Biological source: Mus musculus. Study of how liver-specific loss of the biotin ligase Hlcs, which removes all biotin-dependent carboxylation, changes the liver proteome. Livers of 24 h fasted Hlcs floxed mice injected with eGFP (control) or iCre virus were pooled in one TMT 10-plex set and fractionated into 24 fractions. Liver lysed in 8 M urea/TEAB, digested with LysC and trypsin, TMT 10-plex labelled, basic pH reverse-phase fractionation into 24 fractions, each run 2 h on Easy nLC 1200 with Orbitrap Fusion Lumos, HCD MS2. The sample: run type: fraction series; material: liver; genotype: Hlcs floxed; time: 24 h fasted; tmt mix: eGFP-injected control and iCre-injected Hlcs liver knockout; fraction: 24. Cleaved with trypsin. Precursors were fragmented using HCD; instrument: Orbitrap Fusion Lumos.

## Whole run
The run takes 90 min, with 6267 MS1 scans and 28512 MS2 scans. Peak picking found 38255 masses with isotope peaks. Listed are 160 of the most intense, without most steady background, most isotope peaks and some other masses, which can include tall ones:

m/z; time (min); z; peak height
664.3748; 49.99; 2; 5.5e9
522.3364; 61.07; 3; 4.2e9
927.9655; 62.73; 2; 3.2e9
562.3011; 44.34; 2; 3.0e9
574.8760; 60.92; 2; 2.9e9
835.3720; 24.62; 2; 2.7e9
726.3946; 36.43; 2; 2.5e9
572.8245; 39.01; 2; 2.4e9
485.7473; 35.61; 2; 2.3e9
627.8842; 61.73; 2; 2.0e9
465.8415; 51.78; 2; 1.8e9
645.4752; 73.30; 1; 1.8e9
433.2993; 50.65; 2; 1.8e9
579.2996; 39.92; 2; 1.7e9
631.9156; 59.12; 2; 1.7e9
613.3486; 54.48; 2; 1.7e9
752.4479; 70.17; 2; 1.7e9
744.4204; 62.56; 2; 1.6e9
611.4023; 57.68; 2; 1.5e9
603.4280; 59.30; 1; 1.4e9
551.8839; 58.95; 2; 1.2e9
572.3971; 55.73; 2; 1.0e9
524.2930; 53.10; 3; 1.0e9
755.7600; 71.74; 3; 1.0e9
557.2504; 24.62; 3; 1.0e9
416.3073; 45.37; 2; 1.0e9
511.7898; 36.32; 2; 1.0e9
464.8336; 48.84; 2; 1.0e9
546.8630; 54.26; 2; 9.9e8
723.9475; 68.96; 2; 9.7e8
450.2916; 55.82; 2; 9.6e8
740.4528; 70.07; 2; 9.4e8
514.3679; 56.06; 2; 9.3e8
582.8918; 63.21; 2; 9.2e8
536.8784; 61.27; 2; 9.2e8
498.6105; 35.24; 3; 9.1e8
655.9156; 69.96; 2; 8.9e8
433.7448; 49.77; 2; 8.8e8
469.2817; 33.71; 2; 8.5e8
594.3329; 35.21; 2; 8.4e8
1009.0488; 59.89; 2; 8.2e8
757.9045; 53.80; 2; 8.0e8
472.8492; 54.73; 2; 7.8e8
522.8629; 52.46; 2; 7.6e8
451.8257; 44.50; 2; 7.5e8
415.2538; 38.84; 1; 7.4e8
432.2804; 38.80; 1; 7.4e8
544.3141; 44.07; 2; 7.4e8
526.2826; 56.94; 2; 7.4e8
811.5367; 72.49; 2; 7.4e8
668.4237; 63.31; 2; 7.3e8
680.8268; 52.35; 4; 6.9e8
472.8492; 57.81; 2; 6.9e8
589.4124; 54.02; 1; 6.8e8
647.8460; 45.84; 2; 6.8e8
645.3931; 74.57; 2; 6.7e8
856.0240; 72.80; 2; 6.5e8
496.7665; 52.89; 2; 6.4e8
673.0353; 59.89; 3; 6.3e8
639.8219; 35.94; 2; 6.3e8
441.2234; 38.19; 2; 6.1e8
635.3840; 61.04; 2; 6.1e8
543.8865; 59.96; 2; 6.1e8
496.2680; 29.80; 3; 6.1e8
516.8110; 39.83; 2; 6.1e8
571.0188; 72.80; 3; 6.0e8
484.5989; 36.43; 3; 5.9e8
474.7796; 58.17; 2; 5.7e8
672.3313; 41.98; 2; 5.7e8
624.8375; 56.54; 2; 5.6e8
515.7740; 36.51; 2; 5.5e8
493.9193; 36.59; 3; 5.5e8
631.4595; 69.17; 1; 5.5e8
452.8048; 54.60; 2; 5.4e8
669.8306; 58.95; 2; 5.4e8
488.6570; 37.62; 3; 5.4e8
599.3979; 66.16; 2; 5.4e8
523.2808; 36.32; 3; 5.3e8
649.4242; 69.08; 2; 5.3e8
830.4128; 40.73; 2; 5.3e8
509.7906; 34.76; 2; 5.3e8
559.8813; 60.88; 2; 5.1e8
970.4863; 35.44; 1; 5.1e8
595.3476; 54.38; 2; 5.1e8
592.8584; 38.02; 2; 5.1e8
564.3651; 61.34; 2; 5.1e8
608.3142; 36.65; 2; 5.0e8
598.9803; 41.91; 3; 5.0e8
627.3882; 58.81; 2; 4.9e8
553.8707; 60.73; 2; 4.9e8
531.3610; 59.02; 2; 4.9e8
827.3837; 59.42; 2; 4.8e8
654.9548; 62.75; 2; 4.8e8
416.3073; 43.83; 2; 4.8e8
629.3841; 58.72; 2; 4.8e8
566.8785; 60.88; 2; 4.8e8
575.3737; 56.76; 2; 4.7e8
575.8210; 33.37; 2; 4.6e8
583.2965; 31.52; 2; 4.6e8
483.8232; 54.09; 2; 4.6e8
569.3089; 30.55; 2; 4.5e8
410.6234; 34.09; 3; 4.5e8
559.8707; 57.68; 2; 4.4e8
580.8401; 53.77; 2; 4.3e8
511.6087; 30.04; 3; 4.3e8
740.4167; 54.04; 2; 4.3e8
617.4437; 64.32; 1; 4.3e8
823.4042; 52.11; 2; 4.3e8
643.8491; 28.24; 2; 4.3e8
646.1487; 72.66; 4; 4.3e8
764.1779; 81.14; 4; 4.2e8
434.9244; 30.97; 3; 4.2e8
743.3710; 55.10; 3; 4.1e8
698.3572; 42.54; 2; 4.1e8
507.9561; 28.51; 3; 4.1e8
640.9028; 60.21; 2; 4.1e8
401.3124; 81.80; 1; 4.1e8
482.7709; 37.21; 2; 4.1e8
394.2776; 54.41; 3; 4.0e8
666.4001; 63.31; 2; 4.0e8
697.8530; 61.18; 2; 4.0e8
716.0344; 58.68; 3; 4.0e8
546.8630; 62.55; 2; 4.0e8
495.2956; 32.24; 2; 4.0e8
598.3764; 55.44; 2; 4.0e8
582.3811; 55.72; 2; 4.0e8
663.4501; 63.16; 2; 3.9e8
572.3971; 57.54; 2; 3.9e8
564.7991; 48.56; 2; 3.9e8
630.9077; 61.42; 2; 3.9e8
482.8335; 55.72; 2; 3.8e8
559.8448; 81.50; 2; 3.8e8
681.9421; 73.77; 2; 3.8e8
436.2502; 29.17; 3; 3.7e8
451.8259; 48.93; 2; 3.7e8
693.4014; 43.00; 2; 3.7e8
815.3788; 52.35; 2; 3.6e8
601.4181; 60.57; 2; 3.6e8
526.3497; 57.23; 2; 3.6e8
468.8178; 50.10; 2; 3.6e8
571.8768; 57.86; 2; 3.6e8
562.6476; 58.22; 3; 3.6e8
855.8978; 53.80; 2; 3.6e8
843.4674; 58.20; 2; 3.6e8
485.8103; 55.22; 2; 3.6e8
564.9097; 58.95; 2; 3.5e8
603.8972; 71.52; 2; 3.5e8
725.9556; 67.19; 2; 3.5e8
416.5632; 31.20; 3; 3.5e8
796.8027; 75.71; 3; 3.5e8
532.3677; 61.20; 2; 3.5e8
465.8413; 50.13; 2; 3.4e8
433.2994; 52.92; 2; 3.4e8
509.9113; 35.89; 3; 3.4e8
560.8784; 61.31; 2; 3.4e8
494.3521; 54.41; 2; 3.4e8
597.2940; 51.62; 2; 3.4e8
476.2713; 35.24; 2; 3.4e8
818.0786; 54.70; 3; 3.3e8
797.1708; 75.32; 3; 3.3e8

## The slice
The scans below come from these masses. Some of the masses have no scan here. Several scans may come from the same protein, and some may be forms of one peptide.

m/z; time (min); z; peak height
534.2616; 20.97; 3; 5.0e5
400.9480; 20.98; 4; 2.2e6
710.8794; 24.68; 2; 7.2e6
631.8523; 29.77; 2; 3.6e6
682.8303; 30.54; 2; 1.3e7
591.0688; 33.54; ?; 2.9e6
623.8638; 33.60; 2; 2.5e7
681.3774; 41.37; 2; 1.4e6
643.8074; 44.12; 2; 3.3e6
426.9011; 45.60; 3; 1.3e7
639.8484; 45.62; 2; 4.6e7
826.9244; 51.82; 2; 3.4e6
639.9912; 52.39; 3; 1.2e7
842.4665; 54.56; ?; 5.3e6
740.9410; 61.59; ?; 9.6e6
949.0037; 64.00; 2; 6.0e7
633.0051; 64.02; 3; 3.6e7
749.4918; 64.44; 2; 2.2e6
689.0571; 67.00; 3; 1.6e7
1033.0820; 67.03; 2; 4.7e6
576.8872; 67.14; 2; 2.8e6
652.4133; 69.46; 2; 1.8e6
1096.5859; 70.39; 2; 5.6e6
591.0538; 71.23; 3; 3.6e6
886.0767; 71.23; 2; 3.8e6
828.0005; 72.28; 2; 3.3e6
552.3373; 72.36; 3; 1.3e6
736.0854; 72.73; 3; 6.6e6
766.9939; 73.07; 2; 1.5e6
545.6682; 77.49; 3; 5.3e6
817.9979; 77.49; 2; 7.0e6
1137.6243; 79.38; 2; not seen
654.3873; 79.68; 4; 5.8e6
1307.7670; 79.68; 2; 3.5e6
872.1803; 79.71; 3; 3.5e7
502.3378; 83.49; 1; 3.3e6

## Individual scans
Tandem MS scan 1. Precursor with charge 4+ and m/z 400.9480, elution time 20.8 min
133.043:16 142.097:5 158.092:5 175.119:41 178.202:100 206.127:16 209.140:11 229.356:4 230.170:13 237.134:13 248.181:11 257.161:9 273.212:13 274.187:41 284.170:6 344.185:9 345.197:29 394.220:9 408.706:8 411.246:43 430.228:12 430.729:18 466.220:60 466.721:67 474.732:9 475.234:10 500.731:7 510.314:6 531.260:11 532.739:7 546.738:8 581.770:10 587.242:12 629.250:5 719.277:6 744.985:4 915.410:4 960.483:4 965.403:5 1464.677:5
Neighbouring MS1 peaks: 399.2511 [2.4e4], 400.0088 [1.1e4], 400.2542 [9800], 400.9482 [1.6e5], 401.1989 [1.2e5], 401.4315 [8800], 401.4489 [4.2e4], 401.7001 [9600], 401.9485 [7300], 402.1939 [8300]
Ions assigned: 175.119 y1 +R, 274.187 y2 +V, 411.246 y3 +H, 206.127 y3 2+, 510.314 y4 +V, 345.197 b1 +(+229.16)-N(+0.98), 531.260 b3 +GE, 344.185 b4 2+ +R, 408.706 b5 2+ +E, 466.220 b6 2+ +D, 158.092 y1-NH3, 257.161 y2-NH3, 394.220 y3-NH3, 209.140 internal VH-CO, 237.134 internal VH, 133.043 immonium C(cam), 230.170 cleaved tag, 466.721 b6 2+ isotope
ID: (+229.16)-N(+0.98)GEREDC(+57.02)VHVR (firm)
From: C-type lectin domain family 4 member F (Clec4f, P70194)

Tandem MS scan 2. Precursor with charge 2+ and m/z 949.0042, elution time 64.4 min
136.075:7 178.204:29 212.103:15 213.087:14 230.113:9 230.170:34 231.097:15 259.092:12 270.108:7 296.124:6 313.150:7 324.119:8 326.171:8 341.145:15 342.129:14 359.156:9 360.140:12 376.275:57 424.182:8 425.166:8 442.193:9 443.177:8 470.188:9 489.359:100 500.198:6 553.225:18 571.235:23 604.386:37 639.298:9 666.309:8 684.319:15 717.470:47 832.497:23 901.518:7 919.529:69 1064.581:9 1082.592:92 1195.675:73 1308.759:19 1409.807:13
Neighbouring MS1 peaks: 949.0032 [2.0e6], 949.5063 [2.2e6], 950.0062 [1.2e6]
Ions assigned: 376.275 y1 +K(+229.16), 489.359 y2 +L, 604.386 y3 +D, 717.470 y4 +I, 832.497 y5 +D, 919.529 y6 +S, 1082.592 y7 +Y, 1195.675 y8 +L, 1308.759 y9 +I, 1409.807 y10 +T, 230.113 b3 +AGT, 359.156 b4 +E, 901.518 y6-H2O, 1064.581 y7-H2O, 212.103 b3-H2O, 341.145 b4-H2O, 470.188 b5-H2O, 571.235 b6-H2O, 684.319 b7-H2O, 213.087 internal TE-H2O, 231.097 internal TE, 259.092 internal EE, 342.129 internal TEE-H2O, 360.140 internal TEE, 136.075 immonium Y, 230.170 cleaved tag
ID: AGTEETILYSDIDLK(+229.16) (firm)
From: Omega-amidase NIT2 (Nit2, Q9JHW2)

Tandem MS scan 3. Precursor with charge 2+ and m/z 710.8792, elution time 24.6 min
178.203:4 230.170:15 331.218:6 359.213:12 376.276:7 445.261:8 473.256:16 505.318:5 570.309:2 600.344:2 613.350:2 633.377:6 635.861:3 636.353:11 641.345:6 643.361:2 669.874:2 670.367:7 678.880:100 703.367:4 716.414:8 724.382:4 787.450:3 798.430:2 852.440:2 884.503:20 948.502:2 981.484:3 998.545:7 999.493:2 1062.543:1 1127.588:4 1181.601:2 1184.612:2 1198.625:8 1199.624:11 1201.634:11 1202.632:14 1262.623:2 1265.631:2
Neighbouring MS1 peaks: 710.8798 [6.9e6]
Ions assigned: 376.276 y1 +K(+229.16), 505.318 y2 +E, 633.377 y3 +Q, 948.502 y6 +PAM(+15.99), 1062.543 y7 +N, 359.213 b1 +(+229.16)-E, 473.256 b2 +N, 570.309 b3 +P, 641.345 b4 +A, 716.414 y4-CH4SO, 787.450 y5-CH4SO, 884.503 y6-CH4SO, 998.545 y7-CH4SO, 724.382 b5-CH4SO, 852.440 b6-CH4SO, 981.484 b7-CH4SO, 331.218 a1, 445.261 a2, 613.350 a4, 678.880 precursor-CH4SO 2+, 230.170 cleaved tag
ID: (+229.16)-ENPAM(+15.99)QEK(+229.16) (firm)
From: C-Jun-amino-terminal kinase-interacting protein 4 (Spag9, Q58A65)

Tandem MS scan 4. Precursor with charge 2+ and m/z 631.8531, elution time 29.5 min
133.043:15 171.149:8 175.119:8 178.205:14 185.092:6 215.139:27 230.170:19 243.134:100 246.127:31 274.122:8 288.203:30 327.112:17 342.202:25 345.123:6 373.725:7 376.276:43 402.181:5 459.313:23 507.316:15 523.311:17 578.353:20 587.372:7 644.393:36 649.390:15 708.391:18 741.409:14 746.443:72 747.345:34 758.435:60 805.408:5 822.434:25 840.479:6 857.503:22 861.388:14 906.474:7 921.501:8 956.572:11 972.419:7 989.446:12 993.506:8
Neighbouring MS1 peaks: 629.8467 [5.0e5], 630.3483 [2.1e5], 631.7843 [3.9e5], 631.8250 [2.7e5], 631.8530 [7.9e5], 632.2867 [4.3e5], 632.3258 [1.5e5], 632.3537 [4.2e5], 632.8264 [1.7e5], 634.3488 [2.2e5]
Ions assigned: 376.276 y1 +K(+229.16), 523.311 y2 +M(+15.99), 708.391 y4 +GQ, 822.434 y5 +N, 921.501 y6 +V, 243.134 b2 +IE, 342.202 b3 +V, 459.313 y2-CH4SO, 587.372 y3-CH4SO, 644.393 y4-CH4SO, 758.435 y5-CH4SO, 805.408 y5-NH3, 857.503 y6-CH4SO, 956.572 y7-CH4SO, 215.139 a2, 230.170 cleaved tag
ID: IEVVNGQM(+15.99)K(+229.16) (firm)
From: C-type lectin domain family 4 member F (Clec4f, P70194)

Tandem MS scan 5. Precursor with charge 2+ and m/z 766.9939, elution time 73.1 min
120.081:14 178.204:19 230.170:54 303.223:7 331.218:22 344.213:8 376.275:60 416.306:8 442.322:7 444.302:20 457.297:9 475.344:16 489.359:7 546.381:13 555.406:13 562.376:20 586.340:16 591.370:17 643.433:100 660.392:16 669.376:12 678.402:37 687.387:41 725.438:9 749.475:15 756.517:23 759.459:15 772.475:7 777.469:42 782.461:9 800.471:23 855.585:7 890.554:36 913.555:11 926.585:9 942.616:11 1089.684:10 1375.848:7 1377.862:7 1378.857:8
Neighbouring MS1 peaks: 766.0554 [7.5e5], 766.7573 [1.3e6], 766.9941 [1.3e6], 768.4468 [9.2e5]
Ions assigned: 376.275 y1 +K(+229.16), 489.359 y2 +L, 546.381 y3 +G, 643.433 y4 +P, 756.517 y5 +L, 855.585 y6 +V, 942.616 y7 +S, 1089.684 y8 +F, 331.218 b1 +(+229.16)-T, 444.302 b2 +L, 591.370 b3 +F, 678.402 b4 +S, 777.469 b5 +V, 890.554 b6 +L, 660.392 b4-H2O, 759.459 b5-H2O, 303.223 a1, 416.306 a2, 749.475 a5, 120.081 immonium F, 230.170 cleaved tag
ID: (+229.16)-TLFSVLPGLK(+229.16) (firm)
From: Inter alpha-trypsin inhibitor, heavy chain 4 (Itih4, A6X935)

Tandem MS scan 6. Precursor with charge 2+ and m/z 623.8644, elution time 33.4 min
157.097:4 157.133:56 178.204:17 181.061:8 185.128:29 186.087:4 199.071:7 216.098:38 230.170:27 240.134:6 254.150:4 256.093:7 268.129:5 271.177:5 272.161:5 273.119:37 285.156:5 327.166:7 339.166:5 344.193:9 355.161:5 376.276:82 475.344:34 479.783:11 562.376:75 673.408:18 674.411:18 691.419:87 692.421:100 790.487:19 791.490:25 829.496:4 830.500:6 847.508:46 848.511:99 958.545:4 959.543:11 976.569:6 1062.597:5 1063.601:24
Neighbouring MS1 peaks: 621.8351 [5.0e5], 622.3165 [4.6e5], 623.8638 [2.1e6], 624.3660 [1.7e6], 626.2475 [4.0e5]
Ions assigned: 376.276 y1 +K(+229.16), 475.344 y2 +V, 562.376 y3 +S, 691.419 y4 +E, 790.487 y5 +V, 847.508 y6 +G, 1062.597 y8 +SQ, 185.128 b2 +AI, 272.161 b3 +S, 673.408 y4-H2O, 829.496 y6-H2O, 958.545 y7-NH3, 254.150 b3-H2O, 157.133 a2, 157.097 internal GV, 186.087 internal QG, 216.098 internal SQ, 273.119 internal SQG, 285.156 internal QGV, 230.170 cleaved tag
ID: AISQGVESVK(+229.16) (firm)
From: Mitochondrial import inner membrane translocase subunit TIM44 (Timm44, O35857)

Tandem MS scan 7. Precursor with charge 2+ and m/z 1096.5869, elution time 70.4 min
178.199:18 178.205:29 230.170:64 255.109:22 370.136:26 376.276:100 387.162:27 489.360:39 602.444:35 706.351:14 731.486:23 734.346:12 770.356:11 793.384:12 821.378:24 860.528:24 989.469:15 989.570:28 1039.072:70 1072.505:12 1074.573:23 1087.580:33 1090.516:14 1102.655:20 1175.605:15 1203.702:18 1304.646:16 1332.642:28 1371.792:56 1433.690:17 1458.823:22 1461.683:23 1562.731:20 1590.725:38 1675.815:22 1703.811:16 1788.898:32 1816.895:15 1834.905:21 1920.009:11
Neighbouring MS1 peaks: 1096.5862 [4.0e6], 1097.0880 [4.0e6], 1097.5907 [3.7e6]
Ions assigned: 376.276 y1 +K(+229.16), 489.360 y2 +I, 602.444 y3 +L, 731.486 y4 +E, 860.528 y5 +E, 989.570 y6 +E, 1102.655 y7 +I, 1203.702 y8 +T, 1371.792 y10 +PA, 1458.823 y11 +S, 1039.072 y16 2+, 387.162 b3 +DRD, 734.346 b6 +VTF, 821.378 b7 +S, 989.469 b9 +PA, 1090.516 b10 +T, 1332.642 b12 +IE, 1461.683 b13 +E, 1590.725 b14 +E, 1703.811 b15 +L, 1816.895 b16 +I, 255.109 b2-NH3, 370.136 b3-NH3, 1072.505 b10-H2O, 706.351 a6, 793.384 a7, 1304.646 a12, 1433.690 a13, 1562.731 a14, 1675.815 a15, 1788.898 a16, 1087.580 precursor-H2O 2+, 230.170 cleaved tag
ID: DRDVTFSPATIEEELIK(+229.16) (firm)
From: Mesencephalic astrocyte-derived neurotrophic factor (Manf, Q9CXI5)

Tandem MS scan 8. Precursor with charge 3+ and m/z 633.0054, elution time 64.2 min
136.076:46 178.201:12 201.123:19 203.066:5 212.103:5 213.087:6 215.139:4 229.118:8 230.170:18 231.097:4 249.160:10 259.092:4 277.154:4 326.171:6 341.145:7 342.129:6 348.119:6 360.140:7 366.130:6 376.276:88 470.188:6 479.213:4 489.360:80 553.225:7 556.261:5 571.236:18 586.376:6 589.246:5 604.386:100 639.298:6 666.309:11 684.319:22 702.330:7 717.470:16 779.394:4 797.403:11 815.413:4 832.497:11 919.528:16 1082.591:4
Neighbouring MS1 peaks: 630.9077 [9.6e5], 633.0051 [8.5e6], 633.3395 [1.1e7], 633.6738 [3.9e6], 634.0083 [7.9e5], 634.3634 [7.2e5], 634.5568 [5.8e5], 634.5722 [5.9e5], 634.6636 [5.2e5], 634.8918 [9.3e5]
Same neutral mass as scan 2, in a different charge state and at about the same time. The peaks in common include that scan's y1, y2, y3, y4, y5, y6 and y7.
Ions assigned: 376.276 y1 +K(+229.16), 489.360 y2 +L, 604.386 y3 +D, 717.470 y4 +I, 832.497 y5 +D, 919.528 y6 +S, 1082.591 y7 +Y, 589.246 b6, 702.330 b7 +I, 815.413 b8 +L, 586.376 y3-H2O, 212.103 b3-H2O, 341.145 b4-H2O, 470.188 b5-H2O, 571.236 b6-H2O, 684.319 b7-H2O, 797.403 b8-H2O, 201.123 internal DI-CO, 203.066 internal SD, 213.087 internal TE-H2O, 215.139 internal TI, 229.118 internal DI, 231.097 internal TE, 249.160 internal LY-CO, 259.092 internal EE, 277.154 internal LY, 342.129 internal TEE-H2O, 348.119 internal YSD-H2O, 360.140 internal TEE, 366.130 internal YSD, 479.213 internal LYSD, 136.076 immonium Y, 230.170 cleaved tag
ID: AGTEETILYSDIDLK(+229.16) (firm)
From: Omega-amidase NIT2 (Nit2, Q9JHW2)

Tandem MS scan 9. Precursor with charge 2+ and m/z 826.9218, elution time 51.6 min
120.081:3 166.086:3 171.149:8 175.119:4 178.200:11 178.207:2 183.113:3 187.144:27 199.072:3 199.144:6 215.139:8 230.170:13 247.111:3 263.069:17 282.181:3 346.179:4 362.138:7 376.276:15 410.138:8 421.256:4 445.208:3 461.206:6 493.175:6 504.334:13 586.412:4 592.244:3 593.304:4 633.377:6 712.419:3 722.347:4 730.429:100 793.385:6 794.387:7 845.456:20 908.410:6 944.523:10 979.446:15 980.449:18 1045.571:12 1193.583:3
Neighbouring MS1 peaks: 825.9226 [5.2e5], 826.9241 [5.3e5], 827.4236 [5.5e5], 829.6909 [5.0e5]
Ions assigned: 376.276 y1 +K(+229.16), 504.334 y2 +Q, 633.377 y3 +E, 730.429 y4 +P, 845.456 y5 +D, 944.523 y6 +V, 1045.571 y7 +T, 199.144 b2 +VV, 346.179 b3 +M(+15.99), 461.206 b4 +D, 712.419 y4-H2O, 282.181 b3-CH4SO, 171.149 a2, 247.111 internal VM(+15.99), 263.069 internal M(+15.99)D, 362.138 internal VM(+15.99)D, 410.138 internal M(+15.99)DF, 120.081 immonium F, 230.170 cleaved tag
ID: VVM(+15.99)DFTVDPEQK(+229.16) (firm)
From: Small ribosomal subunit protein mS39 (Ptcd3, Q14C51)

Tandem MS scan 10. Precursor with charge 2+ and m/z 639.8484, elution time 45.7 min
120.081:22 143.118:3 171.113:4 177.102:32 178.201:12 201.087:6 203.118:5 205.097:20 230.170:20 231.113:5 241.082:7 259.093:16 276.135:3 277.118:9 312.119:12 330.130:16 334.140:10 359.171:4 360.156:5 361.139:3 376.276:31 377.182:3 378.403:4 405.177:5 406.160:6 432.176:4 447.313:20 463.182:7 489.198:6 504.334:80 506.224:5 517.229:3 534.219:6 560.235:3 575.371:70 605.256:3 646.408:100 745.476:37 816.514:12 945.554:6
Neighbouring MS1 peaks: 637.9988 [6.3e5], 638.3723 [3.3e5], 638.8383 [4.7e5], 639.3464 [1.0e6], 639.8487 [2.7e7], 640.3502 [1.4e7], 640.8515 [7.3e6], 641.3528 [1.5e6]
Ions assigned: 376.276 y1 +K(+229.16), 447.313 y2 +A, 504.334 y3 +G, 575.371 y4 +A, 646.408 y5 +A, 745.476 y6 +V, 816.514 y7 +A, 945.554 y8 +E, 205.097 b2 +GF, 334.140 b3 +E, 463.182 b4 +E, 534.219 b5 +A, 177.102 a2, 506.224 a5, 143.118 internal AV-CO, 171.113 internal AV, 201.087 internal EA, 241.082 internal EE-H2O, 259.093 internal EE, 277.118 internal FE, 312.119 internal EEA-H2O, 330.130 internal EEA, 406.160 internal FEE, 120.081 immonium F, 230.170 cleaved tag
ID: GFEEAVAAGAK(+229.16) (firm)
From: Hydroxymethylglutaryl-CoA lyase, mitochondrial (Hmgcl, P38060)

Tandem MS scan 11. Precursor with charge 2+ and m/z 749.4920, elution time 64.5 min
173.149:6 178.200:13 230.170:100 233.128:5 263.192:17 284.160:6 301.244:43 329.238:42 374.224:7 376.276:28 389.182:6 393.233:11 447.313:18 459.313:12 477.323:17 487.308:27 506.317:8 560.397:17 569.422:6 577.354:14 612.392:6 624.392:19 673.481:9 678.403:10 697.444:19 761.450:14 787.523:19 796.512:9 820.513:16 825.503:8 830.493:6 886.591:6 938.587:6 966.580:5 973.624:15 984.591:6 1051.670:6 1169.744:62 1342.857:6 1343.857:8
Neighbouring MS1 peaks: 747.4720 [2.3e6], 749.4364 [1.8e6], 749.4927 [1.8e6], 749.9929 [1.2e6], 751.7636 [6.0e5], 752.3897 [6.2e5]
Ions assigned: 376.276 y1 +K(+229.16), 447.313 y2 +A, 560.397 y3 +L, 673.481 y4 +L, 787.523 y5 +N, 886.591 y6 +V, 973.624 y7 +S, 1169.744 y9 +PV, 329.238 b1 +(+229.16)-V, 612.392 b4 +PVS, 825.503 b6 +VN, 938.587 b7 +L, 1051.670 b8 +L, 301.244 a1, 284.160 internal PVS, 230.170 cleaved tag
ID: (+229.16)-VPVSVNLLAK(+229.16) (firm)
From: Ribosomal L1 domain-containing protein 1 (Rsl1d1, Q8BVY0)

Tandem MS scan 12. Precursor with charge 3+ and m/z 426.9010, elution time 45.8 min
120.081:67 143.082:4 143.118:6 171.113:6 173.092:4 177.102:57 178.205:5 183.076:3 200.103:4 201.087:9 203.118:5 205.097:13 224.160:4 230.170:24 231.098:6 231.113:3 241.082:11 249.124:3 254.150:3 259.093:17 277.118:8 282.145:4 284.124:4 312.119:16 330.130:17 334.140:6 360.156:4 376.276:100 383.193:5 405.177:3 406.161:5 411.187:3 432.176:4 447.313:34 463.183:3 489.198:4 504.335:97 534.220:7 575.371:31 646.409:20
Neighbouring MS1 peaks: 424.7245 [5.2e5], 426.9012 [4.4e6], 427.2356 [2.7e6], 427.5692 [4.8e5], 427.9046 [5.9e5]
Same neutral mass as scan 10, in a different charge state and at about the same time. The peaks in common include scan 10's b3, b4, b5, y1, y2, y3, y4 and y5.
Ions assigned: 376.276 y1 +K(+229.16), 447.313 y2 +A, 224.160 y2 2+, 504.335 y3 +G, 575.371 y4 +A, 646.409 y5 +A, 205.097 b2 +GF, 334.140 b3 +E, 463.183 b4 +E, 534.220 b5 +A, 177.102 a2, 143.082 internal AA, 143.118 internal AV-CO, 171.113 internal AV, 173.092 internal EA-CO, 183.076 internal EA-H2O, 200.103 internal AAG, 201.087 internal EA, 231.098 internal EE-CO, 241.082 internal EE-H2O, 249.124 internal FE-CO, 259.093 internal EE, 277.118 internal FE, 312.119 internal EEA-H2O, 330.130 internal EEA, 406.161 internal FEE, 120.081 immonium F, 230.170 cleaved tag
ID: GFEEAVAAGAK(+229.16) (firm)
From: Hydroxymethylglutaryl-CoA lyase, mitochondrial (Hmgcl, P38060)

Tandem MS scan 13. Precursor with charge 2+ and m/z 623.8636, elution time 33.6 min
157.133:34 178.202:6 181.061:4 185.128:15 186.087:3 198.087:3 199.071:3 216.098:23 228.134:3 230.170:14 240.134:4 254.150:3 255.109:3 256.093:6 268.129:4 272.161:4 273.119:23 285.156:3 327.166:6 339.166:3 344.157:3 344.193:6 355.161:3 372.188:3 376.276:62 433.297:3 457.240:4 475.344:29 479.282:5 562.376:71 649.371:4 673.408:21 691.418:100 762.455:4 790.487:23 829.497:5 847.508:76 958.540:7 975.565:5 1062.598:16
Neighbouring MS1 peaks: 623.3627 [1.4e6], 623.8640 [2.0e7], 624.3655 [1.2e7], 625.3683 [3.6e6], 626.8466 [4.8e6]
The same precursor as scan 6 and at about the same time. Shared peaks include scan 6's b3, y1, y2, y3, y4, y5, y6 and y8.
Ions assigned: 376.276 y1 +K(+229.16), 475.344 y2 +V, 562.376 y3 +S, 691.418 y4 +E, 790.487 y5 +V, 847.508 y6 +G, 975.565 y7 +Q, 1062.598 y8 +S, 185.128 b2 +AI, 272.161 b3 +S, 457.240 b5 +QG, 673.408 y4-H2O, 829.497 y6-H2O, 958.540 y7-NH3, 479.282 y7-H2O 2+, 254.150 b3-H2O, 157.133 a2, 186.087 internal QG, 198.087 internal SQ-H2O, 216.098 internal SQ, 255.109 internal SQG-H2O, 273.119 internal SQG, 285.156 internal QGV, 372.188 internal SQGV, 230.170 cleaved tag
ID: AISQGVESVK(+229.16) (firm)
From: Mitochondrial import inner membrane translocase subunit TIM44 (Timm44, O35857)

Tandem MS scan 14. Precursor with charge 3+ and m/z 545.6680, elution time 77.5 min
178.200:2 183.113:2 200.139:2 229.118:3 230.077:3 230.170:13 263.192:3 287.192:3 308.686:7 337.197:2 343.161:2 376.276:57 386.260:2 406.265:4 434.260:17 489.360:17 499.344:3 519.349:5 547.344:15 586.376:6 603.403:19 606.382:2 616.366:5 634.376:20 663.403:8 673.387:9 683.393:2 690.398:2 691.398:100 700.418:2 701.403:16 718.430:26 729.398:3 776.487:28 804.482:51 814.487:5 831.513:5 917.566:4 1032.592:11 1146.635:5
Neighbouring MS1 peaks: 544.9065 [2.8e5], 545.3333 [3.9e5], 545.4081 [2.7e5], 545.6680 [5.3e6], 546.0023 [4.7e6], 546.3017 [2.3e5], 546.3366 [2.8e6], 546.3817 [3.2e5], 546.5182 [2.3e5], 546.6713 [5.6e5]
Ions assigned: 376.276 y1 +K(+229.16), 489.360 y2 +I, 603.403 y3 +N, 718.430 y4 +D, 831.513 y5 +L, 287.192 b1 +(+229.16)-G, 434.260 b2 +F, 547.344 b3 +L, 634.376 b4 +S, 691.398 b5 +G, 804.482 b6 +L, 917.566 b7 +L, 1032.592 b8 +D, 1146.635 b9 +N, 586.376 y3-NH3, 700.418 y4-H2O, 701.403 y4-NH3, 814.487 y5-NH3, 616.366 b4-H2O, 673.387 b5-H2O, 406.265 a2, 519.349 a3, 606.382 a4, 663.403 a5, 776.487 a6, 229.118 internal LD, 230.077 internal DN, 343.161 internal LDN, 230.170 cleaved tag
ID: (+229.16)-GFLSGLLDNIK(+229.16) (firm)
From: Mitochondrial import inner membrane translocase subunit TIM44 (Timm44, O35857)

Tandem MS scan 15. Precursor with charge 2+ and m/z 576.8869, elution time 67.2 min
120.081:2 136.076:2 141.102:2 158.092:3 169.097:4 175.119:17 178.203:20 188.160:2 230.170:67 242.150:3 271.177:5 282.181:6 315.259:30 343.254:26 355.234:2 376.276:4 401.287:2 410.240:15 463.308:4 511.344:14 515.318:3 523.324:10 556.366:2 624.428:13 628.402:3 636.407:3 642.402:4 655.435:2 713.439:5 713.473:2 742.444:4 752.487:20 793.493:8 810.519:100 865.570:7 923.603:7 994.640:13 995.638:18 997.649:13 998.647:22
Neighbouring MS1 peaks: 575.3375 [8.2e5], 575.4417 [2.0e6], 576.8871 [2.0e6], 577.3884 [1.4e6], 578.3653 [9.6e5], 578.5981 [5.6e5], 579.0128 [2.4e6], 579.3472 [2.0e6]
Ions assigned: 175.119 y1 +R, 401.287 y3 +IL, 713.473 y6 +ALQ, 810.519 y7 +P, 343.254 b1 +(+229.16)-I, 511.344 b3 +PA, 624.428 b4 +L, 752.487 b5 +Q, 865.570 b6 +I, 158.092 y1-NH3, 271.177 y2-NH3, 793.493 y7-NH3, 315.259 a1, 141.102 internal PA-CO, 169.097 internal PA, 242.150 internal LQ, 282.181 internal PAL, 355.234 internal LQI, 410.240 internal PALQ, 523.324 internal PALQI, 636.407 internal PALQIL, 230.170 cleaved tag
ID: (+229.16)-IPALQILR (firm)
From: Small ribosomal subunit protein mS39 (Ptcd3, Q14C51)

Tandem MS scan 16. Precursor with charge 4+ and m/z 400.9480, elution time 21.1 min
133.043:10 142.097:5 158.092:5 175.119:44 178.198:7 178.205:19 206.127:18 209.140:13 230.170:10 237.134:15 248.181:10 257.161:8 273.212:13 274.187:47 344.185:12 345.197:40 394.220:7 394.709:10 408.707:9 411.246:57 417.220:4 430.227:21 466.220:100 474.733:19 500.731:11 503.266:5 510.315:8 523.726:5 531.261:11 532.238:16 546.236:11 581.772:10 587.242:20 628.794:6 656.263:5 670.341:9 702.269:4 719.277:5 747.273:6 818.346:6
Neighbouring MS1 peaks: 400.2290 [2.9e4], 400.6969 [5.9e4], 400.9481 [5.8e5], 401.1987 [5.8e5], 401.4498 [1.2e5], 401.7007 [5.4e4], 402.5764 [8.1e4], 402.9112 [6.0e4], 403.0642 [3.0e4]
Same precursor as scan 1 and at about the same time. The peaks in common include that scan's b4 2+, b5 2+, b6 2+, y1, y2, y3, y3 2+ and y4.
Ions assigned: 175.119 y1 +R, 274.187 y2 +V, 411.246 y3 +H, 206.127 y3 2+, 510.315 y4 +V, 670.341 y5 +C(+57.02), 628.794 y10 2+, 345.197 b1 +(+229.16)-N(+0.98), 531.261 b3 +GE, 344.185 b4 2+ +R, 408.707 b5 2+ +E, 466.220 b6 2+ +D, 546.236 b7 2+ +C(+57.02), 158.092 y1-NH3, 257.161 y2-NH3, 394.220 y3-NH3, 503.266 a3, 209.140 internal VH-CO, 237.134 internal VH, 133.043 immonium C(cam), 230.170 cleaved tag
ID: (+229.16)-N(+0.98)GEREDC(+57.02)VHVR (firm)
From: C-type lectin domain family 4 member F (Clec4f, P70194)

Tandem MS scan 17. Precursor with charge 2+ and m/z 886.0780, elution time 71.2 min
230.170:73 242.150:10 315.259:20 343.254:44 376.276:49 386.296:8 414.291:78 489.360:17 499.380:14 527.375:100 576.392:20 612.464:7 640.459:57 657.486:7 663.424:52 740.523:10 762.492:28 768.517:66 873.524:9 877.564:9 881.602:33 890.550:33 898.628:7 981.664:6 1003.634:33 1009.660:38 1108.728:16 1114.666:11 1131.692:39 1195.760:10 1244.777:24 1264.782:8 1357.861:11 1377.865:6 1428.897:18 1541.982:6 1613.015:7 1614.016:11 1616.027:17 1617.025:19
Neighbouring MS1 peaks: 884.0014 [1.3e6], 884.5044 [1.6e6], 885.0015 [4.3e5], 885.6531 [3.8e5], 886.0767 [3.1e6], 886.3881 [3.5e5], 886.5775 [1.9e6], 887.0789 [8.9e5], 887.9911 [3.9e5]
Ions assigned: 376.276 y1 +K(+229.16), 489.360 y2 +I, 576.392 y3 +S, 663.424 y4 +S, 762.492 y5 +V, 890.550 y6 +Q, 1003.634 y7 +L, 1131.692 y8 +Q, 1244.777 y9 +I, 1357.861 y10 +L, 1428.897 y11 +A, 343.254 b1 +(+229.16)-L, 414.291 b2 +A, 527.375 b3 +L, 640.459 b4 +I, 768.517 b5 +Q, 881.602 b6 +L, 1009.660 b7 +Q, 1108.728 b8 +V, 1195.760 b9 +S, 873.524 y6-NH3, 1114.666 y8-NH3, 1264.782 b10-H2O, 1377.865 b11-H2O, 315.259 a1, 386.296 a2, 499.380 a3, 612.464 a4, 740.523 a5, 981.664 a7, 877.564 precursor-NH3 2+, 242.150 internal IQ, 230.170 cleaved tag
ID: (+229.16)-LALIQLQVSSIK(+229.16) (firm)
From: Omega-amidase NIT2 (Nit2, Q9JHW2)

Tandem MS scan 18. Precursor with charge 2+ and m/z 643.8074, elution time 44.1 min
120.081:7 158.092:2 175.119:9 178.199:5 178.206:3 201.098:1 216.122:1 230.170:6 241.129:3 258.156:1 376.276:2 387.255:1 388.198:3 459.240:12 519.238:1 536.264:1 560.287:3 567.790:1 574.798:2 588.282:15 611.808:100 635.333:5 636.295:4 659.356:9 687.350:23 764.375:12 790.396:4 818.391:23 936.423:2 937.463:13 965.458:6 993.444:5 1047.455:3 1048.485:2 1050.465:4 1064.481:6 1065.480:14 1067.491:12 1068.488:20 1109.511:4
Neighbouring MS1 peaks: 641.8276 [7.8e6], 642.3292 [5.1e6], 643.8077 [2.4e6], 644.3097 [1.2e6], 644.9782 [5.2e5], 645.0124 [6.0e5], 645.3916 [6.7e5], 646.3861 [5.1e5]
Ions assigned: 175.119 y1 +R, 459.240 b3 +(+229.16)-GGD, 588.282 b4 +E, 687.350 b5 +V, 818.391 b6 +M, 965.458 b7 +F, 158.092 y1-NH3, 258.156 y2-CH4SO, 536.264 y4-CH4SO, 635.333 y5-CH4SO, 764.375 y6-CH4SO, 936.423 y8-CH4SO, 560.287 a4, 659.356 a5, 790.396 a6, 937.463 a7, 611.808 precursor-CH4SO 2+, 120.081 immonium F, 230.170 cleaved tag
ID: (+229.16)-GGDEVMFM(+15.99)R (firm)
From: Translocation protein SEC63 homolog (Sec63, Q8VHE0)

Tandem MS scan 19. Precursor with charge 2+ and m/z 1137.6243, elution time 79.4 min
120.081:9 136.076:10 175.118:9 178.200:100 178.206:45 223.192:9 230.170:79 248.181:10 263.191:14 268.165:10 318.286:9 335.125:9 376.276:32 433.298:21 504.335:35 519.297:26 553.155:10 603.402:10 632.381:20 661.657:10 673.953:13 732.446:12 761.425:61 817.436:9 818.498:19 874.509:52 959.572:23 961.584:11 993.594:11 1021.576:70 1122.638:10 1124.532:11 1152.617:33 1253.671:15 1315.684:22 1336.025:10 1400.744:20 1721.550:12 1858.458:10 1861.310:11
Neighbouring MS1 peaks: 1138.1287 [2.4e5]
Ions assigned: 376.276 y1 +K(+229.16), 433.298 y2 +G, 504.335 y3 +A, 603.402 y4 +V, 732.446 y5 +E, 959.572 y7 +LN, 1122.638 y8 +Y, 1253.671 y9 +M, 1400.744 y10 +F, 519.297 b3 +(+229.16)-TTS, 632.381 b4 +L, 761.425 b5 +E, 874.509 b6 +L, 1021.576 b7 +F, 1152.617 b8 +M, 1315.684 b9 +Y, 120.081 immonium F, 136.076 immonium Y, 230.170 cleaved tag
ID: (+229.16)-TTSLELFMYLNEVAGK(+229.16) (firm)
From: Argininosuccinate synthase (Ass1, P16460)

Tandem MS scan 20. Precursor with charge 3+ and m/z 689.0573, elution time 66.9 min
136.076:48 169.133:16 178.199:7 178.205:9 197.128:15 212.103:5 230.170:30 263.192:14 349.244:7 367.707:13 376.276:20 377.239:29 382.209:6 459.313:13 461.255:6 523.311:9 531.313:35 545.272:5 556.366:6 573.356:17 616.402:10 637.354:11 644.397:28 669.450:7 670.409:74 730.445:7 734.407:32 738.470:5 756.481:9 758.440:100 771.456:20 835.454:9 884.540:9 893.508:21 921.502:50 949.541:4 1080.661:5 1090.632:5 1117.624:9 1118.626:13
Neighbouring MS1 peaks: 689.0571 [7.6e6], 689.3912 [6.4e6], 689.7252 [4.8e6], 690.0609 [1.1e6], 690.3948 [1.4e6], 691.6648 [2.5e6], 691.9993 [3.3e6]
Ions assigned: 376.276 y1 +K(+229.16), 523.311 y2 +M(+15.99), 637.354 y3 +N, 734.407 y4 +P, 367.707 y4 2+, 835.454 y5 +T, 377.239 b1 +(+229.16)-F, 531.313 b3 +PG, 644.397 b4 +I, 758.440 b5 +N, 921.502 b6 +Y, 1117.624 b8 +PV, 459.313 y2-CH4SO, 573.356 y3-CH4SO, 670.409 y4-CH4SO, 771.456 y5-CH4SO, 884.540 y6-CH4SO, 1080.661 y8-CH4SO, 349.244 a1, 616.402 a4, 730.445 a5, 893.508 a6, 169.133 internal PV-CO, 197.128 internal PV, 212.103 internal PN, 382.209 internal PGIN, 545.272 internal PGINY, 136.076 immonium Y, 230.170 cleaved tag, 1118.626 b8 isotope
ID: (+229.16)-FPGINYPVLTPNM(+15.99)K(+229.16) (firm)
From: Hydroxymethylglutaryl-CoA lyase, mitochondrial (Hmgcl, P38060)

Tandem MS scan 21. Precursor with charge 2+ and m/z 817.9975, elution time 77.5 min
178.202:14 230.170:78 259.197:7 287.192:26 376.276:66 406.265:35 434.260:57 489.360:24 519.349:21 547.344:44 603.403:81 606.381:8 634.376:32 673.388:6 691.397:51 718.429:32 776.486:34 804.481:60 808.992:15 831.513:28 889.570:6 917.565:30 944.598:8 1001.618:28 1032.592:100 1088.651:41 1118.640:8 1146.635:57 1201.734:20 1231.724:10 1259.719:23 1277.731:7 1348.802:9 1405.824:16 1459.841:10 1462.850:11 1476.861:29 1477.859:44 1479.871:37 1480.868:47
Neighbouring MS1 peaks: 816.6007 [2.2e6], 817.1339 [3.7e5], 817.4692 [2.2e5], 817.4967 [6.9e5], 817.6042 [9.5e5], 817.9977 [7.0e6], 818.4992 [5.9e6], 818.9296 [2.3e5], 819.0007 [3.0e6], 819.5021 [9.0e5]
The same neutral mass as scan 14, at another charge and at about the same time. Recurring here: that scan's b7, b8, b9, y1, y2, y3, y4 and y5.
Ions assigned: 376.276 y1 +K(+229.16), 489.360 y2 +I, 603.403 y3 +N, 718.429 y4 +D, 831.513 y5 +L, 944.598 y6 +L, 1001.618 y7 +G, 1088.651 y8 +S, 1201.734 y9 +L, 1348.802 y10 +F, 287.192 b1 +(+229.16)-G, 434.260 b2 +F, 547.344 b3 +L, 634.376 b4 +S, 691.397 b5 +G, 804.481 b6 +L, 917.565 b7 +L, 1032.592 b8 +D, 1146.635 b9 +N, 1259.719 b10 +I, 673.388 b5-H2O, 259.197 a1, 406.265 a2, 519.349 a3, 606.381 a4, 776.486 a6, 889.570 a7, 1118.640 a9, 1231.724 a10, 808.992 precursor-H2O 2+, 230.170 cleaved tag
ID: (+229.16)-GFLSGLLDNIK(+229.16) (firm)
From: Mitochondrial import inner membrane translocase subunit TIM44 (Timm44, O35857)

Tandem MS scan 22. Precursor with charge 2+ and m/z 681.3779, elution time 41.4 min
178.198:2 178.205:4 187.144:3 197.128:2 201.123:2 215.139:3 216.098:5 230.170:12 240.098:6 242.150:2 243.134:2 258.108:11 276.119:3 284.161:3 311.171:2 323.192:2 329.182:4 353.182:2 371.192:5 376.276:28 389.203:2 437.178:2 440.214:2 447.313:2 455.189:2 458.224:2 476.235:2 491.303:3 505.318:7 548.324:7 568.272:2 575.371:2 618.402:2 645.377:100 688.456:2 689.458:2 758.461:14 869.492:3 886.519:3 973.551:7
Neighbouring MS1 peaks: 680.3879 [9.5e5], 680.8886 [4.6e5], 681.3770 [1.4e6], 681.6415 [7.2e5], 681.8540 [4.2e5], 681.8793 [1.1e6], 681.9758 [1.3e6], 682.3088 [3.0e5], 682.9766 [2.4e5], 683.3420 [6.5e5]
Ions assigned: 376.276 y1 +K(+229.16), 491.303 y2 +D, 548.324 y3 +G, 645.377 y4 +P, 758.461 y5 +L, 886.519 y6 +Q, 973.551 y7 +S, 276.119 b3 +SST, 389.203 b4 +L, 476.235 b5 +S, 869.492 y6-NH3, 258.108 b3-H2O, 371.192 b4-H2O, 458.224 b5-H2O, 187.144 internal TL-CO, 197.128 internal TL-H2O, 201.123 internal LS, 215.139 internal TL, 216.098 internal SQ, 242.150 internal QL, 311.171 internal LSQ-H2O, 329.182 internal LSQ, 230.170 cleaved tag
ID: SSTLSQLPGDK(+229.16) (firm)
From: C-Jun-amino-terminal kinase-interacting protein 4 (Spag9, Q58A65)

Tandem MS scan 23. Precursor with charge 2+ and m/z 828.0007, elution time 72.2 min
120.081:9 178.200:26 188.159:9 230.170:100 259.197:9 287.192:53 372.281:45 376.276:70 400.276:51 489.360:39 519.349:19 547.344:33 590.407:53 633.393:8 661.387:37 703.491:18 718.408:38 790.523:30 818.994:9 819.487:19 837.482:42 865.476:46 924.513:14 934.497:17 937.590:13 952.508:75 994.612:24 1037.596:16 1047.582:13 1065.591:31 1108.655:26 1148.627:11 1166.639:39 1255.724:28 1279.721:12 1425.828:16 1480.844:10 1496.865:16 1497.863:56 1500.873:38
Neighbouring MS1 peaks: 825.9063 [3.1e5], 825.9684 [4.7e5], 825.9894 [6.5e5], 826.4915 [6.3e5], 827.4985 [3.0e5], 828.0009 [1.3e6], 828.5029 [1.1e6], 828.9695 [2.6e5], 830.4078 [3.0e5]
Ions assigned: 376.276 y1 +K(+229.16), 489.360 y2 +L, 590.407 y3 +T, 703.491 y4 +I, 790.523 y5 +S, 937.590 y6 +F, 994.612 y7 +G, 1108.655 y8 +N, 1255.724 y9 +F, 287.192 b1 +(+229.16)-G, 400.276 b2 +I, 547.344 b3 +F, 661.387 b4 +N, 718.408 b5 +G, 865.476 b6 +F, 952.508 b7 +S, 1065.591 b8 +I, 1166.639 b9 +T, 1279.721 b10 +L, 934.497 b7-H2O, 1047.582 b8-H2O, 1148.627 b9-H2O, 259.197 a1, 372.281 a2, 519.349 a3, 633.393 a4, 837.482 a6, 924.513 a7, 1037.596 a8, 818.994 precursor-H2O 2+, 819.487 precursor-NH3 2+, 120.081 immonium F, 230.170 cleaved tag
ID: (+229.16)-GIFNGFSITLK(+229.16) (firm)
From: Solute carrier family 25 member 3 (Slc25a3, Q8VEM8)

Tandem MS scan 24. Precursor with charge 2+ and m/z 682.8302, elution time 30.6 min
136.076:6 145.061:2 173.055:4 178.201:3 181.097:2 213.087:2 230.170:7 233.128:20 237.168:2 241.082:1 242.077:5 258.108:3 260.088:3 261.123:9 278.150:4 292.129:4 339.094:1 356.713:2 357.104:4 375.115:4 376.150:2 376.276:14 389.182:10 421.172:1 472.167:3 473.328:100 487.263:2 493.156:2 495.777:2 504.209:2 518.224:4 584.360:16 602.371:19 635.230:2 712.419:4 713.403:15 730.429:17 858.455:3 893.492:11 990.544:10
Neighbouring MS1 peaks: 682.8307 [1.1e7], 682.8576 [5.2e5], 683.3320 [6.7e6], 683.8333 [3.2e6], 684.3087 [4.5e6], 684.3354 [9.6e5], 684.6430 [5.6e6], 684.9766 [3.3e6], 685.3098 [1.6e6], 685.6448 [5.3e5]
Ions assigned: 376.276 y1 +K(+229.16), 473.328 y2 +P, 602.371 y3 +E, 730.429 y4 +Q, 893.492 y5 +Y, 990.544 y6 +P, 495.777 y6 2+, 173.055 b2 +DG, 260.088 b3 +S, 375.115 b4 +D, 472.167 b5 +P, 635.230 b6 +Y, 584.360 y3-H2O, 712.419 y4-H2O, 713.403 y4-NH3, 487.263 y6-NH3 2+, 242.077 b3-H2O, 357.104 b4-H2O, 145.061 a2, 213.087 internal DP, 233.128 internal PY-CO, 258.108 internal QE, 261.123 internal PY, 292.129 internal YQ, 376.150 internal DPY, 389.182 internal PYQ, 421.172 internal YQE, 504.209 internal DPYQ, 518.224 internal PYQE, 136.076 immonium Y, 230.170 cleaved tag
ID: DGSDPYQEPK(+229.16) (firm)
From: Ethanolamine-phosphate cytidylyltransferase (Pcyt2, Q922E4)

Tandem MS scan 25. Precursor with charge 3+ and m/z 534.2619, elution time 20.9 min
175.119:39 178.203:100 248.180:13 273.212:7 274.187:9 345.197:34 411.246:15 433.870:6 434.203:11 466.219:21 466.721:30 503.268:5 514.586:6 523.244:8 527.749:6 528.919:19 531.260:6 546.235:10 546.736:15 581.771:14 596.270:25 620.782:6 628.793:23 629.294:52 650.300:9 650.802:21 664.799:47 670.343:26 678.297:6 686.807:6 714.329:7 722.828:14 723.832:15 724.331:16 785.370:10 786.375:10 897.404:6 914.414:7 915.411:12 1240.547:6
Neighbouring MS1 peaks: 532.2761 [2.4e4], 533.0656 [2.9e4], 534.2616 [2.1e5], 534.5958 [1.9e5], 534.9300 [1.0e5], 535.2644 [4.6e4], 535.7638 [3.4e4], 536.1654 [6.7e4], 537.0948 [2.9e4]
The same neutral mass as scan 1, at another charge and at about the same time. The peaks in common include scan 1's b1, b3, b6 2+, y1, y2 and y3.
Ions assigned: 175.119 y1 +R, 274.187 y2 +V, 411.246 y3 +H, 670.343 y5 +C(+57.02)V, 785.370 y6 +D, 914.414 y7 +E, 628.793 y10 2+ +GER, 345.197 b1 +(+229.16)-N(+0.98), 531.260 b3 +GE, 466.219 b6 2+ +RED, 546.235 b7 2+ +C(+57.02), 503.268 a3
ID: (+229.16)-N(+0.98)GEREDC(+57.02)VHVR (firm)
From: C-type lectin domain family 4 member F (Clec4f, P70194)

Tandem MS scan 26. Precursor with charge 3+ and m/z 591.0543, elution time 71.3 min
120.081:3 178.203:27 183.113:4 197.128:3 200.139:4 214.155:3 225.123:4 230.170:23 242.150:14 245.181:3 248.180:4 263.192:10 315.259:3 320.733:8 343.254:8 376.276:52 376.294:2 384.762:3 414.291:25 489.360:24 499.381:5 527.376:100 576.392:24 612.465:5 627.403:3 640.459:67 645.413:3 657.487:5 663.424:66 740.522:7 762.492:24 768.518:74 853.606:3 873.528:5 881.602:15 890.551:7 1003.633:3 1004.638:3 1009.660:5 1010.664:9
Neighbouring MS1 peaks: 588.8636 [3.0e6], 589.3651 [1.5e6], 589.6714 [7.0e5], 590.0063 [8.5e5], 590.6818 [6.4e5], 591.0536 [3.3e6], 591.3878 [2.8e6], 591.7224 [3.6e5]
Same neutral mass as scan 17, in a different charge state and at about the same time. Recurring here: that scan's b7, y1, y2, y3, y4, y5, y6 and y7.
Ions assigned: 376.276 y1 +K(+229.16), 489.360 y2 +I, 245.181 y2 2+, 576.392 y3 +S, 663.424 y4 +S, 762.492 y5 +V, 890.551 y6 +Q, 1003.633 y7 +L, 343.254 b1 +(+229.16)-L, 414.291 b2 +A, 527.376 b3 +L, 640.459 b4 +I, 768.518 b5 +Q, 881.602 b6 +L, 1009.660 b7 +Q, 645.413 y4-H2O, 873.528 y6-NH3, 315.259 a1, 499.381 a3, 612.465 a4, 740.522 a5, 853.606 a6, 214.155 internal IQ-CO, 242.150 internal IQ, 230.170 cleaved tag, 1004.638 y7 isotope
ID: (+229.16)-LALIQLQVSSIK(+229.16) (firm)
From: Omega-amidase NIT2 (Nit2, Q9JHW2)

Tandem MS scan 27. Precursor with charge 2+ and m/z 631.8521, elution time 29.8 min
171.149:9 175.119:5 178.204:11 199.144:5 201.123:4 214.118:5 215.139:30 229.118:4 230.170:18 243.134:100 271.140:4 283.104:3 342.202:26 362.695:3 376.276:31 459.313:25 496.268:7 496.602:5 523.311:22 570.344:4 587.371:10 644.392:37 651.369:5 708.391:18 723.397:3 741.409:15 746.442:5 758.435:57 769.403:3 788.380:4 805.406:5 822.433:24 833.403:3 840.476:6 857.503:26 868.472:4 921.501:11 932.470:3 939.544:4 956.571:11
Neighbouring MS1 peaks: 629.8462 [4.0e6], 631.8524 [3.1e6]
Same precursor as scan 4 and at about the same time. Shared peaks include that scan's b2, b3, y1, y2, y4, y5 and y6.
Ions assigned: 376.276 y1 +K(+229.16), 523.311 y2 +M(+15.99), 651.369 y3 +Q, 708.391 y4 +G, 822.433 y5 +N, 921.501 y6 +V, 243.134 b2 +IE, 342.202 b3 +V, 459.313 y2-CH4SO, 587.371 y3-CH4SO, 644.392 y4-CH4SO, 758.435 y5-CH4SO, 805.406 y5-NH3, 857.503 y6-CH4SO, 956.571 y7-CH4SO, 215.139 a2, 171.149 internal VV-CO, 199.144 internal VV, 201.123 internal EV-CO, 214.118 internal VN, 229.118 internal EV, 271.140 internal VNG, 230.170 cleaved tag
ID: IEVVNGQM(+15.99)K(+229.16) (firm)
From: C-type lectin domain family 4 member F (Clec4f, P70194)

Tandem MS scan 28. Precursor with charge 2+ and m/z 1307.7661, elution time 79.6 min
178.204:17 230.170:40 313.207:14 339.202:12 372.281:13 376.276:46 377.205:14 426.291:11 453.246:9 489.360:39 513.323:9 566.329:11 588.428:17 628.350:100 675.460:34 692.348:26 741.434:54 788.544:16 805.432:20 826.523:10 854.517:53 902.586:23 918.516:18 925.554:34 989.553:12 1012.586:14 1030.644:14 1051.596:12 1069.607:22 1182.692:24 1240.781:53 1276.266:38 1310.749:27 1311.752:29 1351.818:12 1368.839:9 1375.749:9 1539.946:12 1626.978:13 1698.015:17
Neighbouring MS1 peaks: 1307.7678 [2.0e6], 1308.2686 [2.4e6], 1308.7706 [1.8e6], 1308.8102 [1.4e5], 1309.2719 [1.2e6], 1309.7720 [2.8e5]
Ions assigned: 376.276 y1 +K(+229.16), 489.360 y2 +L, 588.428 y3 +V, 675.460 y4 +S, 788.544 y5 +L, 902.586 y6 +N, 1030.644 y7 +Q, 1240.781 y9 +PL, 1368.839 y10 +Q, 377.205 b1 +(+229.16)-M(+15.99), 692.348 b4 +ISD, 805.432 b5 +L, 918.516 b6 +I, 989.553 b7 +A, 1351.818 y10-NH3, 426.291 b2-CH4SO, 513.323 b3-CH4SO, 628.350 b4-CH4SO, 741.434 b5-CH4SO, 854.517 b6-CH4SO, 925.554 b7-CH4SO, 1012.586 b8-CH4SO, 1069.607 b9-CH4SO, 1182.692 b10-CH4SO, 1310.749 b11-CH4SO, 339.202 internal IQP, 453.246 internal PLQN, 566.329 internal PLQNL, 230.170 cleaved tag, 1311.752 b11-CH4SO isotope
ID: (+229.16)-M(+15.99)ISDLIASGIQPLQNLSVLK(+229.16) (firm)
From: Maleylacetoacetate isomerase (Gstz1, Q9WVL0)

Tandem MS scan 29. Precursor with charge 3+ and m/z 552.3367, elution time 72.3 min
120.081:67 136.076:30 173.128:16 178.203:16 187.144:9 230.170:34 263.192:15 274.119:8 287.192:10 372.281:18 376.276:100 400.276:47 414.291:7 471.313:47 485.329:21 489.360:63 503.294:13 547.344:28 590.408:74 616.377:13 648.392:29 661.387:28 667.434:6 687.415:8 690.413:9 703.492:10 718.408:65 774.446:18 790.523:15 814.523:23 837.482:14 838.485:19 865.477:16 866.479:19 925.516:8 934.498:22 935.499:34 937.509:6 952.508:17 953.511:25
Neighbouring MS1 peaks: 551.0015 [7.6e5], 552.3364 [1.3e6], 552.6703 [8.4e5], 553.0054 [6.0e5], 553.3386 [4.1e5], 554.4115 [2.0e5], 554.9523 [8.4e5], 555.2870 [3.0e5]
Same neutral mass as scan 23, at another charge and at about the same time. Shared peaks include that scan's b5, b6, b7, y1, y2, y3, y4 and y5.
Ions assigned: 376.276 y1 +K(+229.16), 489.360 y2 +L, 590.408 y3 +T, 703.492 y4 +I, 790.523 y5 +S, 287.192 b1 +(+229.16)-G, 400.276 b2 +I, 547.344 b3 +F, 661.387 b4 +N, 718.408 b5 +G, 865.477 b6 +F, 952.508 b7 +S, 934.498 b7-H2O, 372.281 a2, 690.413 a5, 837.482 a6, 120.081 immonium F, 230.170 cleaved tag
ID: (+229.16)-GIFNGFSITLK(+229.16) (firm)
From: Solute carrier family 25 member 3 (Slc25a3, Q8VEM8)

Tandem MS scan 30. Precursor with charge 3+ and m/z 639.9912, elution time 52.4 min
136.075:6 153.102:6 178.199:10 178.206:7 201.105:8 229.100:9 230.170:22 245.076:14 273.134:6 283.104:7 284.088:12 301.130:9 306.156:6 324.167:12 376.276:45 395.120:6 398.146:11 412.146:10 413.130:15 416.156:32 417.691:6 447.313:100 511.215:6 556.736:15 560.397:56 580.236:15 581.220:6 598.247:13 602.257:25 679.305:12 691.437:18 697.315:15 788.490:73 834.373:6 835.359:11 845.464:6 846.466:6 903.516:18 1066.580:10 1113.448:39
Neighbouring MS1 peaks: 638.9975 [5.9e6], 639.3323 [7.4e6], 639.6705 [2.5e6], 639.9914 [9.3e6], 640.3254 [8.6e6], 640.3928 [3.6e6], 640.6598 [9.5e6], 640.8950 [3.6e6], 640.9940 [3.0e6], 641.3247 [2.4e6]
Ions assigned: -
ID: no reliable match

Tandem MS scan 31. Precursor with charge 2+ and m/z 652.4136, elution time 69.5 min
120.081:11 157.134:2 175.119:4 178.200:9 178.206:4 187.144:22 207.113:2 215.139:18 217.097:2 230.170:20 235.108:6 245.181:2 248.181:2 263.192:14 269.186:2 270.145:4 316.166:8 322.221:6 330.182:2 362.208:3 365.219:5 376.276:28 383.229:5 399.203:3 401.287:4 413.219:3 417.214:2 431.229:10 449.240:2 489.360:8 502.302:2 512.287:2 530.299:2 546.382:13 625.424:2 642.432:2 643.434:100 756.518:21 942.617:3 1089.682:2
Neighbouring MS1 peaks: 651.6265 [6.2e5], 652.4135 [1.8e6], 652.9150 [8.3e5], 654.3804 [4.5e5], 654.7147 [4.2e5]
Relative to scan 5, this peptide measures about 229.16 Da lighter. Recurring here: that scan's y1, y2, y3, y4, y5, y7 and y8. Moved by the same mass: that scan's b2 to 215.139, b3 to 362.208, b4 to 449.240.
Ions assigned: 376.276 y1 +K(+229.16), 489.360 y2 +L, 546.382 y3 +G, 643.434 y4 +P, 756.518 y5 +L, 942.617 y7 +SV, 1089.682 y8 +F, 215.139 b2 +TL, 362.208 b3 +F, 449.240 b4 +S, 625.424 y4-H2O, 431.229 b4-H2O, 530.299 b5-H2O, 187.144 a2, 207.113 internal FS-CO, 217.097 internal FS-H2O, 235.108 internal FS, 120.081 immonium F, 230.170 cleaved tag
ID: TLFSVLPGLK(+229.16) (firm)
From: Inter alpha-trypsin inhibitor, heavy chain 4 (Itih4, A6X935)

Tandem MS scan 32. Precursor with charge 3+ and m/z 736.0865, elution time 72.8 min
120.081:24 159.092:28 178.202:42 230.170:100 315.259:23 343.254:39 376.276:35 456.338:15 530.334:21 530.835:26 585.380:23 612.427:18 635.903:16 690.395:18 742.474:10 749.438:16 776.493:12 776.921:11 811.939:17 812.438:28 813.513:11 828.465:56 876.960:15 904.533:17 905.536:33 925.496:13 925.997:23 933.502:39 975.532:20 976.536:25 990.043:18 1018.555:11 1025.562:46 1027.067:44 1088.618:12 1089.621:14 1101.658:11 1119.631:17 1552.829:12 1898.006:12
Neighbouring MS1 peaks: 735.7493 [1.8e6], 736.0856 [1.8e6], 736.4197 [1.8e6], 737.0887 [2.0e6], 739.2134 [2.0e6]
Ions assigned: 376.276 y1 +K(+229.16), 343.254 b1 +(+229.16)-L, 456.338 b2 +L, 585.380 b3 +E, 828.465 b6 +AGD, 975.532 b7 +F, 1088.618 b8 +I, 742.474 y4-NH3, 813.513 y5-NH3, 315.259 a1, 120.081 immonium F, 230.170 cleaved tag, 976.536 b7 isotope, 1089.621 b8 isotope
ID: (+229.16)-LLEAGDFIC(+57.02)QALNRK(+229.16) (firm)
From: Hydroxymethylglutaryl-CoA lyase, mitochondrial (Hmgcl, P38060)

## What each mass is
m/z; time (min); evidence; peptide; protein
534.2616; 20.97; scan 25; (+229.16)-N(+0.98)GEREDC(+57.02)VHVR; Clec4f
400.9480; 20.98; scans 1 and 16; (+229.16)-N(+0.98)GEREDC(+57.02)VHVR; Clec4f
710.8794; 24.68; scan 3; (+229.16)-ENPAM(+15.99)QEK(+229.16); Spag9
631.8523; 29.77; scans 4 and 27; IEVVNGQM(+15.99)K(+229.16); Clec4f
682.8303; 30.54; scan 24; DGSDPYQEPK(+229.16); Pcyt2
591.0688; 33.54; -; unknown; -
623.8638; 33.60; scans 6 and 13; AISQGVESVK(+229.16); Timm44
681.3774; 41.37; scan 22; SSTLSQLPGDK(+229.16); Spag9
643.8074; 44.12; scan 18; (+229.16)-GGDEVMFM(+15.99)R; Sec63
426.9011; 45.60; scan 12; GFEEAVAAGAK(+229.16); Hmgcl
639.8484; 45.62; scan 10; GFEEAVAAGAK(+229.16); Hmgcl
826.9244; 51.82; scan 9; VVM(+15.99)DFTVDPEQK(+229.16); Ptcd3
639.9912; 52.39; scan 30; unknown; -
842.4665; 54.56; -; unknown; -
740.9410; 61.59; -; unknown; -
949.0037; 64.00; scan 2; AGTEETILYSDIDLK(+229.16); Nit2
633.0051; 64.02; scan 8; AGTEETILYSDIDLK(+229.16); Nit2
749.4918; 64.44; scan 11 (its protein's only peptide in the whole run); (+229.16)-VPVSVNLLAK(+229.16); Rsl1d1 (rests on one peptide)
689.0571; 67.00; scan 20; (+229.16)-FPGINYPVLTPNM(+15.99)K(+229.16); Hmgcl
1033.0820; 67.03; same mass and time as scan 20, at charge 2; (+229.16)-FPGINYPVLTPNM(+15.99)K(+229.16); Hmgcl
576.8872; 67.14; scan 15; (+229.16)-IPALQILR; Ptcd3
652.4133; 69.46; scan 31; TLFSVLPGLK(+229.16); Itih4
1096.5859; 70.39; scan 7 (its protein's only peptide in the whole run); DRDVTFSPATIEEELIK(+229.16); Manf (rests on one peptide)
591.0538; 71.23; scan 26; (+229.16)-LALIQLQVSSIK(+229.16); Nit2
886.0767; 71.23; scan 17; (+229.16)-LALIQLQVSSIK(+229.16); Nit2
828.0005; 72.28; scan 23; (+229.16)-GIFNGFSITLK(+229.16); Slc25a3
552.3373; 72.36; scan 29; (+229.16)-GIFNGFSITLK(+229.16); Slc25a3
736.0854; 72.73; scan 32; (+229.16)-LLEAGDFIC(+57.02)QALNRK(+229.16); Hmgcl
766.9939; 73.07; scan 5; (+229.16)-TLFSVLPGLK(+229.16); Itih4
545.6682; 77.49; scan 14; (+229.16)-GFLSGLLDNIK(+229.16); Timm44
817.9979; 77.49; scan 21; (+229.16)-GFLSGLLDNIK(+229.16); Timm44
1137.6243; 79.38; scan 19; (+229.16)-TTSLELFMYLNEVAGK(+229.16); Ass1
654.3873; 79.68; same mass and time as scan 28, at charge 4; (+229.16)-M(+15.99)ISDLIASGIQPLQNLSVLK(+229.16); Gstz1
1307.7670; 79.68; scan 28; (+229.16)-M(+15.99)ISDLIASGIQPLQNLSVLK(+229.16); Gstz1
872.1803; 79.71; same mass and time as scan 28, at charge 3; (+229.16)-M(+15.99)ISDLIASGIQPLQNLSVLK(+229.16); Gstz1
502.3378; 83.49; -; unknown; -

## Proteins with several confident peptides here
- Scans 1, 4, 16, 25 and 27: 2 peptides of C-type lectin domain family 4 member F (Clec4f, P70194). These scans cover residues 319-327 and 510-520 of its 548 residues.
- Scans 2, 8, 17 and 26: 2 peptides of Omega-amidase NIT2 (Nit2, Q9JHW2). These scans cover residues 6-17 and 235-249 of its 276 residues.
- Scans 3 and 22: 2 peptides of C-Jun-amino-terminal kinase-interacting protein 4 (Spag9, Q58A65). These scans cover residues 540-547 and 593-603 of its 1321 residues.
- Scans 6, 13, 14 and 21: 2 peptides of Mitochondrial import inner membrane translocase subunit TIM44 (Timm44, O35857). These scans cover residues 58-68 and 178-187 of its 452 residues.
- Scans 9 and 15: 2 peptides of Small ribosomal subunit protein mS39 (Ptcd3, Q14C51). These scans cover residues 350-357 and 649-660 of its 685 residues.
- Scans 10, 12, 20 and 32: 3 peptides of Hydroxymethylglutaryl-CoA lyase, mitochondrial (Hmgcl, P38060). These scans cover residues 98-122 and 299-313 of its 325 residues.